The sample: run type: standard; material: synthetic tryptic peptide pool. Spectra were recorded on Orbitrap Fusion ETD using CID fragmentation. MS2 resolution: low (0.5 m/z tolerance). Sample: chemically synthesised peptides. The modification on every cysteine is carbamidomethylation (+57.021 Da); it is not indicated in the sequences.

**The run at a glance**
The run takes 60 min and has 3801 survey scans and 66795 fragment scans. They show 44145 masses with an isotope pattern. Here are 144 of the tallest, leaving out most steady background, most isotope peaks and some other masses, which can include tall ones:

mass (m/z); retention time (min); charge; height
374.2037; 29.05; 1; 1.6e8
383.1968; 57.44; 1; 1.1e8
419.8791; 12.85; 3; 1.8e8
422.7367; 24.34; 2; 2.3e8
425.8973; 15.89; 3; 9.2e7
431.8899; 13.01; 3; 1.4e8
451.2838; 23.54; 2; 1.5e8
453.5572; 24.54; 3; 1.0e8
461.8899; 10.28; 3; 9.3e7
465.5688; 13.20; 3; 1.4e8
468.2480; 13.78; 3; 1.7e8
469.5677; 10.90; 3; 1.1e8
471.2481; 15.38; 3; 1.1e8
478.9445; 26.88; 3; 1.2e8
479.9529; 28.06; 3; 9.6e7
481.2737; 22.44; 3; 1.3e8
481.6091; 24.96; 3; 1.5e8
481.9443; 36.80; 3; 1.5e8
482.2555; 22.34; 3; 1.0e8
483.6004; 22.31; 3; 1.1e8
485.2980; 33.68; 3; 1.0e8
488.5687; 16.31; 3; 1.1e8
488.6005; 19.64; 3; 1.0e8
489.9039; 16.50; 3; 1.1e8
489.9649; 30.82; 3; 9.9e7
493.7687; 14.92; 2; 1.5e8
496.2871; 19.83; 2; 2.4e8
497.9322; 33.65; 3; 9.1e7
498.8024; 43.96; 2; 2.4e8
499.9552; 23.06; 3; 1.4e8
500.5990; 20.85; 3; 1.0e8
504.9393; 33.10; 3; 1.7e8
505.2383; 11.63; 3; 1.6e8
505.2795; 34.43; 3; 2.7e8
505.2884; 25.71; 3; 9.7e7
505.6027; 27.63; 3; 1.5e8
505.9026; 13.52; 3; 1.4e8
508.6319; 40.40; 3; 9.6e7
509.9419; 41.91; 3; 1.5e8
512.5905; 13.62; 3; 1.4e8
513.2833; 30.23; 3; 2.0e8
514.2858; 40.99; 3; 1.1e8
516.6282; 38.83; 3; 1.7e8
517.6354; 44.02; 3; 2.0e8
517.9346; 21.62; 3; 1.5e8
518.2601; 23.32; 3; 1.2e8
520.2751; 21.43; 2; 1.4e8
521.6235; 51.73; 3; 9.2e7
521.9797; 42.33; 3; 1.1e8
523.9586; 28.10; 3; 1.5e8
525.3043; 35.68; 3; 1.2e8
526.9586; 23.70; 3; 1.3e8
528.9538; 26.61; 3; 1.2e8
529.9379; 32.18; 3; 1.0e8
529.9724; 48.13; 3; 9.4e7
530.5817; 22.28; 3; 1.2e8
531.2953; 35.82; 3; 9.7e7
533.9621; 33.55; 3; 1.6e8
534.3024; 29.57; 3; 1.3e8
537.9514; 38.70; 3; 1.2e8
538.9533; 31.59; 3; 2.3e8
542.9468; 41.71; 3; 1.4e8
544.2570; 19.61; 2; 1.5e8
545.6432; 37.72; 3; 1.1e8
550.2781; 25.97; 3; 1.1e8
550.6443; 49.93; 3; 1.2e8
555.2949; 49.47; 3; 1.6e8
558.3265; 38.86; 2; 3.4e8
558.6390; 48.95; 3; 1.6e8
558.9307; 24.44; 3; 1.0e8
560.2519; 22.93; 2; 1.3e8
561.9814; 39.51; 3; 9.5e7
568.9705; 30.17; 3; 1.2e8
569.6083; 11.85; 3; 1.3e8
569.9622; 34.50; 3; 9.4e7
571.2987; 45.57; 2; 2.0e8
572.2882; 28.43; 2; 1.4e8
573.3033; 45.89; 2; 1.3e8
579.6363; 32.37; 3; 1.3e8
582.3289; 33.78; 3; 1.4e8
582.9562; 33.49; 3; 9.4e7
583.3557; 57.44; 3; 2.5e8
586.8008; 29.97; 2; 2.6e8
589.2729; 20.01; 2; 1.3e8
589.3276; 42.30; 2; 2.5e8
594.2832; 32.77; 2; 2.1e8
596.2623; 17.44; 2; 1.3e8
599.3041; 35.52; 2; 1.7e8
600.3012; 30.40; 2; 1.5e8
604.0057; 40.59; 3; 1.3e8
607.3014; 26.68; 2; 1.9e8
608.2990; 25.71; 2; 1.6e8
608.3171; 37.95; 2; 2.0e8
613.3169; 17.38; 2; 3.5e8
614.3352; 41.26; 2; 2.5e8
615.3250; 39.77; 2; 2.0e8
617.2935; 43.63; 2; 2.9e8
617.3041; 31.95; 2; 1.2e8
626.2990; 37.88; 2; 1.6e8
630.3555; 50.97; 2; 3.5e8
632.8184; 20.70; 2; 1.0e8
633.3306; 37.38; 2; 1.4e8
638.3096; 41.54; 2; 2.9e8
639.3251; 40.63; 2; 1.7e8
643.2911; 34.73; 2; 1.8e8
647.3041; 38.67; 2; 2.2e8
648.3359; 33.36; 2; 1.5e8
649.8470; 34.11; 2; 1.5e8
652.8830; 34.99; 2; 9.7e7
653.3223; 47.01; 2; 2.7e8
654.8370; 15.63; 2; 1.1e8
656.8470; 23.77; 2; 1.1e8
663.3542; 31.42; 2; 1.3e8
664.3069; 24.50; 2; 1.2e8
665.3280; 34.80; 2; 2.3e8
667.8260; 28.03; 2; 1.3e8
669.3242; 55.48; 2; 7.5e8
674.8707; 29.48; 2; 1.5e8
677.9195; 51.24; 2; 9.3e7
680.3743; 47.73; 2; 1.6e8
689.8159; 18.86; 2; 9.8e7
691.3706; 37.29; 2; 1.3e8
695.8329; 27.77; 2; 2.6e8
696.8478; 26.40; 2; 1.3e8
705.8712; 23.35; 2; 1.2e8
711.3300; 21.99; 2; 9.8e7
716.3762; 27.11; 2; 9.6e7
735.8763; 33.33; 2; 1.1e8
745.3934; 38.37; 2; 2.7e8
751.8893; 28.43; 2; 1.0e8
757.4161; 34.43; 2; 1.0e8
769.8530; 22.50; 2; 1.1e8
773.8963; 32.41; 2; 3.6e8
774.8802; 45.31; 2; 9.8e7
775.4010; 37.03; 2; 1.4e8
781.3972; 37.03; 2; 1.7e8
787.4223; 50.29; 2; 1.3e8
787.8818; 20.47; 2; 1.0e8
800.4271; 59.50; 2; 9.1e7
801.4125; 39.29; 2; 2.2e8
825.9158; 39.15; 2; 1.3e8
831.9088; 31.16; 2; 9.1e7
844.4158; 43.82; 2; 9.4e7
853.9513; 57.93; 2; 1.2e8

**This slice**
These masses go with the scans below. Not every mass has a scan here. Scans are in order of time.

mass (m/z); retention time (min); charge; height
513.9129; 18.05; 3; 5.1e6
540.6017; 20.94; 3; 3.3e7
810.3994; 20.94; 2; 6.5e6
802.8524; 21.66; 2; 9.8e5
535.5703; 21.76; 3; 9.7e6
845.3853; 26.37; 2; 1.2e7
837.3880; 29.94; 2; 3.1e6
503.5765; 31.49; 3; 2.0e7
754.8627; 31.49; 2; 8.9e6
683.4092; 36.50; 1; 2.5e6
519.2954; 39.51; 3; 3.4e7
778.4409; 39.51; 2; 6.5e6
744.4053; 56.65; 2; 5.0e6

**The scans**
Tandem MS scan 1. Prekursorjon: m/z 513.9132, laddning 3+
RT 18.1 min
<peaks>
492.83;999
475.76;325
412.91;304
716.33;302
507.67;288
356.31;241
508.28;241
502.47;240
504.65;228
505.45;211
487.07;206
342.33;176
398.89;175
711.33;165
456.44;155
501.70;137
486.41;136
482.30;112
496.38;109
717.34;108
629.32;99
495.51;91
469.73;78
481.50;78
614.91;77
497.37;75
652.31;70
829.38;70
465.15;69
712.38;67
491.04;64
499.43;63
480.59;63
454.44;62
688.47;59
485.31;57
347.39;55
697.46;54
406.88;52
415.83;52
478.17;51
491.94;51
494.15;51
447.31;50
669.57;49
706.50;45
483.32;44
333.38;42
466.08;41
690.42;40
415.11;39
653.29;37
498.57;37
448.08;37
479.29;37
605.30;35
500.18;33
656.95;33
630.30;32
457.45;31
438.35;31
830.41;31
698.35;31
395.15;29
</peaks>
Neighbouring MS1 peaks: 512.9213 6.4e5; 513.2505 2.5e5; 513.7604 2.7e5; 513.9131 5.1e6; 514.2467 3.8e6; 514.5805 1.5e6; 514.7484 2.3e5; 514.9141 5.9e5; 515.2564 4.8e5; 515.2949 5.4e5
Leading candidate: DSQRSHLSSFTM(+15.99)K
Estimated confidence: 0.99
Interpreted peaks:
- 356.31: b(6)^2
- 395.15: y(3)
- 412.91: b(7)^2
- 456.44: b(8)^2
- 475.76: y(12)^3
- 487.07: b(4)
- 508.28: precursor-18^3
- 629.32: y(5)
- 630.30: y(5)+i
- 711.33: b(6)
- 712.38: b(6)+i
- 716.33: y(6)
- 717.34: y(6)+i
- 829.38: y(7)
- 830.41: y(7)+i

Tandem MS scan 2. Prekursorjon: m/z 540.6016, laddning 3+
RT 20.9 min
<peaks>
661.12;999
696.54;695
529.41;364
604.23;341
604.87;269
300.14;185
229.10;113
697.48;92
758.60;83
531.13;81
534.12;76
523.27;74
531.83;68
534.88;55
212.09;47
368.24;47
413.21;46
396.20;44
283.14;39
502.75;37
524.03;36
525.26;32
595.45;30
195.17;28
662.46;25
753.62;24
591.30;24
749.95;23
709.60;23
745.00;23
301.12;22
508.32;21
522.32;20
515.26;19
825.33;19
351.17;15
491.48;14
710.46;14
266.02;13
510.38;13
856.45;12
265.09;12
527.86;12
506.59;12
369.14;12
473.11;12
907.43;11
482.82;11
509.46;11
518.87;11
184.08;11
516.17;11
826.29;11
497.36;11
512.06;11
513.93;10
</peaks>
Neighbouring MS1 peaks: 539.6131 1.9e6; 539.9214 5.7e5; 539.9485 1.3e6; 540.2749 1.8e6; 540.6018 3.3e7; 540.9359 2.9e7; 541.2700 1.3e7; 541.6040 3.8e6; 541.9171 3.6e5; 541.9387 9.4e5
Leading candidate: NNAIEPRSFSQNSR
Estimated confidence: 0.99
Interpreted peaks:
- 212.09: b(2)-17
- 229.10: b(2)
- 283.14: b(3)-17
- 300.14: b(3)
- 396.20: b(4)-17
- 502.75: y(13)^3
- 531.13: y(9)-18^2 or y(9)-17^2
- 591.30: y(5)
- 604.23: y(10)^2
- 661.12: y(11)^2
- 696.54: y(12)^2
- 753.62: y(13)^2

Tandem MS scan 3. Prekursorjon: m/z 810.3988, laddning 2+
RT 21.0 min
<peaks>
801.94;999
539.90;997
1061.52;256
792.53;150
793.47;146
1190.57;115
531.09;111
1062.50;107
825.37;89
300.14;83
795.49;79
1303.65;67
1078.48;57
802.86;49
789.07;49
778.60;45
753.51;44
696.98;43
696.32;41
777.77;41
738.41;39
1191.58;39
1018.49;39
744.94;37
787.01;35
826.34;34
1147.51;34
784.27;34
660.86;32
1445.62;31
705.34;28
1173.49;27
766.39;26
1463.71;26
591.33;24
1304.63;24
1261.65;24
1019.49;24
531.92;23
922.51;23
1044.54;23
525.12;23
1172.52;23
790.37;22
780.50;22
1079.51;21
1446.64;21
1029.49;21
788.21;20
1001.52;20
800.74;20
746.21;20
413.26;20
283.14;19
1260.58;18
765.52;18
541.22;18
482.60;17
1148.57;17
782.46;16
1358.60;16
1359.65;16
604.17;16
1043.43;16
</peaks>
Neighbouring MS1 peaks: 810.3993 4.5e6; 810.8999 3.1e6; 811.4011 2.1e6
Same neutral mass as scan 2, in a different charge state and at about the same time. Shared peaks include scan 2's b(3), y(5), y(11)^2, y(12)^2 and y(13)^2.
Leading candidate: NNAIEPRSFSQNSR
Estimated confidence: 0.99
Interpreted peaks:
- 283.14: b(3)-17
- 300.14: b(3)
- 413.26: b(4)
- 525.12: b(5)-17
- 539.90: y(9)^2
- 591.33: y(5)
- 660.86: y(11)^2
- 696.32: y(12)^2
- 738.41: y(6)
- 753.51: y(13)^2
- 795.49: b(7)
- 825.37: y(7)
- 826.34: y(7)+i
- 1029.49: b(9)
- 1061.52: y(9)-17
- 1062.50: y(9)-17+i
- 1078.48: y(9)
- 1079.51: y(9)+i
- 1190.57: y(10)-17
- 1191.58: y(10)-17+i
- 1303.65: y(11)-17
- 1304.63: y(11)-17+i
- 1445.62: b(13)
- 1446.64: b(13)+i

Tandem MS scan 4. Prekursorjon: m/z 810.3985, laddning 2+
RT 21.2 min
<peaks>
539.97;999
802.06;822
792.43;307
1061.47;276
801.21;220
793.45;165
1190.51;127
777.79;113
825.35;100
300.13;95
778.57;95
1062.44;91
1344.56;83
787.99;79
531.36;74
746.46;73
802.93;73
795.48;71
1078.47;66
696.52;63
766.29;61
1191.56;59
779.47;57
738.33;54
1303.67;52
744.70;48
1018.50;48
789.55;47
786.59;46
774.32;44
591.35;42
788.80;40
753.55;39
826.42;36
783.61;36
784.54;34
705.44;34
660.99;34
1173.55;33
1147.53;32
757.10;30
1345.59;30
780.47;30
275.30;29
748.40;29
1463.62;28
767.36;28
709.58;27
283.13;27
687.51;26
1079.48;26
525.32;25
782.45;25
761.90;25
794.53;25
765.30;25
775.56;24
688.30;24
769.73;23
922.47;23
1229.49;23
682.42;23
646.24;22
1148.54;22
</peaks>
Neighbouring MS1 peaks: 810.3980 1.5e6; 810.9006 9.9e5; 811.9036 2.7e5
The same neutral mass as scan 2, in a different charge state and at about the same time. The peaks in common include that scan's b(3), y(5), y(11)^2, y(12)^2 and y(13)^2.
Leading candidate: NNAIEPRSFSQNSR
Estimated confidence: 0.99
Interpreted peaks:
- 283.13: b(3)-17
- 300.13: b(3)
- 525.32: b(5)-17
- 539.97: y(9)^2
- 591.35: y(5)
- 660.99: y(11)^2
- 696.52: y(12)^2
- 738.33: y(6)
- 753.55: y(13)^2
- 795.48: b(7)
- 801.21: precursor-18^2
- 825.35: y(7)
- 826.42: y(7)+i
- 1061.47: y(9)-17
- 1062.44: y(9)-17+i
- 1078.47: y(9)
- 1079.48: y(9)+i
- 1190.51: y(10)-17
- 1191.56: y(10)-17+i
- 1303.67: y(11)-17

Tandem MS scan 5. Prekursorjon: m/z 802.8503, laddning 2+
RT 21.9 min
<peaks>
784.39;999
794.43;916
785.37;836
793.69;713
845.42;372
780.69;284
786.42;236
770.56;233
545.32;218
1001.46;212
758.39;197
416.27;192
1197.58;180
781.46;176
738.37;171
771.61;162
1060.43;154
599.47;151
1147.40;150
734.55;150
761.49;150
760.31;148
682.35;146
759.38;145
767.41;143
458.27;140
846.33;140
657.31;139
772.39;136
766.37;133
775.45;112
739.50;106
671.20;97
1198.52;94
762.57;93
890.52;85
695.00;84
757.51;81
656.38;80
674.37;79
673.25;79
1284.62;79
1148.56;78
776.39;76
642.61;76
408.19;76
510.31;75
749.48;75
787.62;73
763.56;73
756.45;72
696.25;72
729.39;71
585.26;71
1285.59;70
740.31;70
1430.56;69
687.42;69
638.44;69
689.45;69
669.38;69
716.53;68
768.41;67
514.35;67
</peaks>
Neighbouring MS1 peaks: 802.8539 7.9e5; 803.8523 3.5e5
Leading candidate: CCSPVGVYHSPADR
Estimated confidence: 0.99
Interpreted peaks:
- 408.19: b(3)
- 458.27: y(4)
- 545.32: y(5)
- 599.47: y(11)^2
- 682.35: y(6)
- 760.31: b(7)
- 793.69: precursor-18^2
- 845.42: y(7)
- 846.33: y(7)+i
- 1001.46: y(9)
- 1060.43: b(9)
- 1147.40: b(10)
- 1148.56: b(10)+i
- 1197.58: y(11)
- 1198.52: y(11)+i
- 1284.62: y(12)
- 1285.59: y(12)+i
- 1430.56: b(13)

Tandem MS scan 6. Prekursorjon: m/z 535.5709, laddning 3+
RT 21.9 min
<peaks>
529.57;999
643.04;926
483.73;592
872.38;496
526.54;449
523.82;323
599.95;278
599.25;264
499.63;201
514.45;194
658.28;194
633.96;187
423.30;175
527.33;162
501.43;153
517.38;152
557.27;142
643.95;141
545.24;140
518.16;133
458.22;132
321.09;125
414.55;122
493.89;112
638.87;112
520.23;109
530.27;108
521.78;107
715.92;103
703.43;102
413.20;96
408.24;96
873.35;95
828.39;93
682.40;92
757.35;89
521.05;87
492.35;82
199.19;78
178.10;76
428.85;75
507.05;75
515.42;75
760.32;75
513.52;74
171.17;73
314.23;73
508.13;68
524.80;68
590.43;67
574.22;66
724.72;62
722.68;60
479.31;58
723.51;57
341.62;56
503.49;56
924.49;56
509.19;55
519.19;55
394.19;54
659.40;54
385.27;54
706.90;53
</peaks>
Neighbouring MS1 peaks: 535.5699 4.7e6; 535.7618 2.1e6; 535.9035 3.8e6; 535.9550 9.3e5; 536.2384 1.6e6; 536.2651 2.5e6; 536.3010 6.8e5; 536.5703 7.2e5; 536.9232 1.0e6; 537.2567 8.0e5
Same neutral mass as scan 5, in a different charge state and at about the same time. Shared peaks include that scan's b(3), b(7), y(4), y(5), y(6) and y(11)^2.
Leading candidate: CCSPVGVYHSPADR
Estimated confidence: 0.99
Interpreted peaks:
- 321.09: b(2)
- 341.62: y(6)^2
- 408.24: b(3)
- 423.30: y(7)^2
- 458.22: y(4)
- 492.35: y(9)-18^2
- 501.43: y(9)^2
- 521.78: b(9)-18^2
- 529.57: precursor-18^3
- 545.24: y(5)
- 574.22: b(10)^2
- 599.25: y(11)^2
- 633.96: y(12)-18^2
- 643.04: y(12)^2
- 658.28: b(12)^2
- 682.40: y(6)
- 715.92: b(13)^2
- 760.32: b(7)

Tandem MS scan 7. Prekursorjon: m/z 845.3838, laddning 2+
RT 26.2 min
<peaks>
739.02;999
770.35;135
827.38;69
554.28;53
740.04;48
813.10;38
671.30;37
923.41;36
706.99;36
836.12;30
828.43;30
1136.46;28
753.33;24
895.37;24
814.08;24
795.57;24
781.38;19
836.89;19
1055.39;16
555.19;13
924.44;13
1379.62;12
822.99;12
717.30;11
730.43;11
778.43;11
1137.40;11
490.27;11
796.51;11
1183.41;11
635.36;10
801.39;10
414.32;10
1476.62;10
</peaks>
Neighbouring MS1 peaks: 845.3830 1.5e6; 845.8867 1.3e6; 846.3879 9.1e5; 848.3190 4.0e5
Leading candidate: VNPPVQCPEDPYM(+15.99)K
Estimated confidence: 0.90
Interpreted peaks:
- 490.27: b(5)-17
- 554.28: y(4)
- 555.19: y(4)+i
- 635.36: b(6)
- 739.02: y(12)^2
- 795.57: b(7)
- 796.51: b(7)+i
- 895.37: y(7)
- 1136.46: b(10)
- 1137.40: b(10)+i

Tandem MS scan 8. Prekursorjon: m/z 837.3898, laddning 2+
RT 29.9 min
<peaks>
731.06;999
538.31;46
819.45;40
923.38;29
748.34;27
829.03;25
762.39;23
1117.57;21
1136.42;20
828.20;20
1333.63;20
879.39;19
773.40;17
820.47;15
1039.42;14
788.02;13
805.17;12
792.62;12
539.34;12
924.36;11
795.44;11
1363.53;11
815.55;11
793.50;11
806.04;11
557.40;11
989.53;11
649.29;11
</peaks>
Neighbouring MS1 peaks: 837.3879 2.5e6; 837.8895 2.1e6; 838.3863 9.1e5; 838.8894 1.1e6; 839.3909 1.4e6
Leading candidate: VNPPVQCPEDPYMK
Estimated confidence: 0.90
Interpreted peaks:
- 538.31: y(4)
- 539.34: y(4)+i
- 731.06: y(12)^2

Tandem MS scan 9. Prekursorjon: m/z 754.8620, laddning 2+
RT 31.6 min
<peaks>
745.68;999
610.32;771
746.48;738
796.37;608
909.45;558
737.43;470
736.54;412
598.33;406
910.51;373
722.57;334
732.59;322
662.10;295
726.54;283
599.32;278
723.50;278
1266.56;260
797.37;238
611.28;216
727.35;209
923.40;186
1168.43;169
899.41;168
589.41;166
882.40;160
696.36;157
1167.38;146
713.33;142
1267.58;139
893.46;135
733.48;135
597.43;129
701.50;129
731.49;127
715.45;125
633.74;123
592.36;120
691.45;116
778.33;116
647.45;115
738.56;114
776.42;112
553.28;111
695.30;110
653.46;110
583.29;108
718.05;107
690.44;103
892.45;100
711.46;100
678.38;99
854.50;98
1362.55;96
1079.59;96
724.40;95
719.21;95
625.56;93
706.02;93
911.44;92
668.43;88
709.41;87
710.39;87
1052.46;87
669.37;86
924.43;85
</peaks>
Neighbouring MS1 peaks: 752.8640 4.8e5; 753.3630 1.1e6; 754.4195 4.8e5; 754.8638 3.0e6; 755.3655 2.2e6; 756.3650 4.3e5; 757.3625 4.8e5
Leading candidate: GEENGLLWGPDGHK
Estimated confidence: 0.99
Interpreted peaks:
- 553.28: y(5)
- 583.29: b(6)-17
- 597.43: y(11)^2
- 610.32: y(6)
- 611.28: y(6)+i
- 695.30: b(7)-18
- 696.36: b(7)-17
- 713.33: b(7)
- 726.54: y(13)^2
- 745.68: precursor-18^2
- 778.33: y(7)-18
- 796.37: y(7)
- 797.37: y(7)+i
- 882.40: b(8)-17
- 892.45: y(8)-17
- 899.41: b(8)
- 909.45: y(8)
- 910.51: y(8)+i
- 1079.59: y(10)
- 1168.43: b(11)
- 1362.55: b(13)

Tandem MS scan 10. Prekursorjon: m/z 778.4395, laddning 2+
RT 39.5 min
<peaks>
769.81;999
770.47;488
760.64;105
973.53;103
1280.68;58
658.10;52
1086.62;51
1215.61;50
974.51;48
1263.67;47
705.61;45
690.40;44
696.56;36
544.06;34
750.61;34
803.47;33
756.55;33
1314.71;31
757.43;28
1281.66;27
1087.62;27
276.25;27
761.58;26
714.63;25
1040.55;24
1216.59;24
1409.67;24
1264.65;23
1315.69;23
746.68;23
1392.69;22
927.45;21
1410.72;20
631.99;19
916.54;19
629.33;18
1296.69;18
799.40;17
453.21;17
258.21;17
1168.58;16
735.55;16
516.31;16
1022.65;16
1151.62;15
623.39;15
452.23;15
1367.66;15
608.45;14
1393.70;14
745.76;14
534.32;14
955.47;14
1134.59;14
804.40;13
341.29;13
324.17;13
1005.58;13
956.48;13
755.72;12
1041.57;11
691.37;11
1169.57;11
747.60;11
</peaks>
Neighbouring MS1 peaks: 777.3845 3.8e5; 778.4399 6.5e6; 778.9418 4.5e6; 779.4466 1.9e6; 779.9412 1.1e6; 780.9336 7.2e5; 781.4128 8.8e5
Leading candidate: QLVELGLLREEEK
Estimated confidence: 0.99
Interpreted peaks:
- 276.25: y(2)
- 544.06: y(9)^2
- 658.10: y(11)^2
- 690.40: y(5)
- 691.37: y(5)+i
- 714.63: y(12)^2
- 769.81: precursor-18^2
- 803.47: y(6)
- 804.40: y(6)+i
- 973.53: y(8)
- 974.51: y(8)+i
- 1022.65: b(9)
- 1086.62: y(9)
- 1087.62: y(9)+i
- 1215.61: y(10)
- 1216.59: y(10)+i
- 1263.67: b(11)-17
- 1264.65: b(11)-17+i
- 1280.68: b(11)
- 1281.66: b(11)+i
- 1314.71: y(11)
- 1315.69: y(11)+i
- 1392.69: b(12)-17
- 1393.70: b(12)-17+i
- 1409.67: b(12)

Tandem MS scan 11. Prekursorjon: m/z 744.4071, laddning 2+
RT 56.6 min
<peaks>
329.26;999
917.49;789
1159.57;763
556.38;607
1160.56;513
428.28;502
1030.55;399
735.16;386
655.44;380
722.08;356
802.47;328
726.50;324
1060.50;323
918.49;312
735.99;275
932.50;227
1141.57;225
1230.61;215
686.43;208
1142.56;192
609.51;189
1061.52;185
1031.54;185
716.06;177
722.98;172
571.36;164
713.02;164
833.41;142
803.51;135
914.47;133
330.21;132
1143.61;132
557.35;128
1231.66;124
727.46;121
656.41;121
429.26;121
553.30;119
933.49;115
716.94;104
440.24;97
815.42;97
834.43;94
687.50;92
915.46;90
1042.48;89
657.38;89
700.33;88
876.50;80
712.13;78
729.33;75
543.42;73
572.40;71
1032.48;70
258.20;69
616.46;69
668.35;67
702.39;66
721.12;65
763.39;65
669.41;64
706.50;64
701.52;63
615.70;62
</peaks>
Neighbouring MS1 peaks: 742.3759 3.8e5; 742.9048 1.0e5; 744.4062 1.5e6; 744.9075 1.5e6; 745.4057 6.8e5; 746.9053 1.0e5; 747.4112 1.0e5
Leading candidate: WASLLDFVQVPGR
Estimated confidence: 0.99
Interpreted peaks:
- 258.20: b(2)
- 329.26: y(3)
- 428.28: y(4)
- 429.26: y(4)+i
- 440.24: b(4)-18
- 543.42: a(5)
- 553.30: b(5)-18
- 556.38: y(5)
- 557.35: y(5)+i
- 571.36: b(5)
- 655.44: y(6)
- 656.41: y(6)+i
- 668.35: b(6)-18
- 686.43: b(6)
- 687.50: b(6)+i
- 735.16: precursor-18^2
- 802.47: y(7)
- 803.51: y(7)+i
- 815.42: b(7)-18
- 833.41: b(7)
- 834.43: b(7)+i
- 914.47: b(8)-18
- 915.46: b(8)-18+i
- 917.49: y(8)
- 918.49: y(8)+i
- 932.50: b(8)
- 933.49: b(8)+i
- 1030.55: y(9)
- 1031.54: y(9)+i
- 1042.48: b(9)-18
- 1060.50: b(9)
- 1061.52: b(9)+i
- 1141.57: b(10)-18
- 1143.61: y(10)
- 1159.57: b(10)
- 1160.56: b(10)+i
- 1230.61: y(11)
- 1231.66: y(11)+i

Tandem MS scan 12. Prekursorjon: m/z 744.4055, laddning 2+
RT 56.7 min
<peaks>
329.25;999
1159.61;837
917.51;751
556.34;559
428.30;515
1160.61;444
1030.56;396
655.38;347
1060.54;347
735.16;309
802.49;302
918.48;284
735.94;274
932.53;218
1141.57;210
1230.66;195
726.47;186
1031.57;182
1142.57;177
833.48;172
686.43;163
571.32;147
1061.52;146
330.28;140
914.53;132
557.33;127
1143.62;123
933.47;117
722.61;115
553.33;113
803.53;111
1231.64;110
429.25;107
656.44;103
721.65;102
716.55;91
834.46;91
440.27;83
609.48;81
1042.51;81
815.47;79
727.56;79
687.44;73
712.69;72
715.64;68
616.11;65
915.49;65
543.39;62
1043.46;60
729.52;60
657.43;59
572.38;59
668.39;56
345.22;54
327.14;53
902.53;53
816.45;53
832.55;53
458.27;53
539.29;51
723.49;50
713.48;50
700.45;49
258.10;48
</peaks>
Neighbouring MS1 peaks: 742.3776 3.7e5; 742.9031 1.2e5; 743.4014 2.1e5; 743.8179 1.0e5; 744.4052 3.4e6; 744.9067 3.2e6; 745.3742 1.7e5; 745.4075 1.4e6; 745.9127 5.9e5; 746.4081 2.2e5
Same precursor as scan 11 and at about the same time. Shared peaks include scan 11's y(3), y(4), y(5), y(6), y(7), y(8), y(9) and y(11).
Leading candidate: WASLLDFVQVPGR
Estimated confidence: 0.99
Interpreted peaks:
- 258.10: b(2)
- 327.14: b(3)-18
- 329.25: y(3)
- 345.22: b(3)
- 428.30: y(4)
- 429.25: y(4)+i
- 440.27: b(4)-18
- 458.27: b(4)
- 539.29: y(5)-17
- 543.39: a(5)
- 553.33: b(5)-18
- 556.34: y(5)
- 557.33: y(5)+i
- 571.32: b(5)
- 616.11: y(11)^2
- 655.38: y(6)
- 656.44: y(6)+i
- 668.39: b(6)-18
- 686.43: b(6)
- 687.44: b(6)+i
- 735.16: precursor-18^2
- 802.49: y(7)
- 803.53: y(7)+i
- 815.47: b(7)-18
- 833.48: b(7)
- 834.46: b(7)+i
- 914.53: b(8)-18
- 917.51: y(8)
- 918.48: y(8)+i
- 932.53: b(8)
- 933.47: b(8)+i
- 1030.56: y(9)
- 1031.57: y(9)+i
- 1042.51: b(9)-18
- 1060.54: b(9)
- 1061.52: b(9)+i
- 1141.57: b(10)-18
- 1159.61: b(10)
- 1160.61: b(10)+i
- 1230.66: y(11)
- 1231.64: y(11)+i

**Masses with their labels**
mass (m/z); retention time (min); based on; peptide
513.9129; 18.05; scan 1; DSQRSHLSSFTM(+15.99)K
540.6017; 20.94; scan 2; NNAIEPRSFSQNSR
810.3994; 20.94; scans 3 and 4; NNAIEPRSFSQNSR
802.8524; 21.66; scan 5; CCSPVGVYHSPADR
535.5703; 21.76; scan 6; CCSPVGVYHSPADR
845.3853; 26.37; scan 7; VNPPVQCPEDPYM(+15.99)K
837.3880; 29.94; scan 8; VNPPVQCPEDPYMK
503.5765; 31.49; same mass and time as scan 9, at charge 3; GEENGLLWGPDGHK
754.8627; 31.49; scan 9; GEENGLLWGPDGHK
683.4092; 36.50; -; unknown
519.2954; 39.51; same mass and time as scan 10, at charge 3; QLVELGLLREEEK
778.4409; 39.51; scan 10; QLVELGLLREEEK
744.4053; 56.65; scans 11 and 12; WASLLDFVQVPGR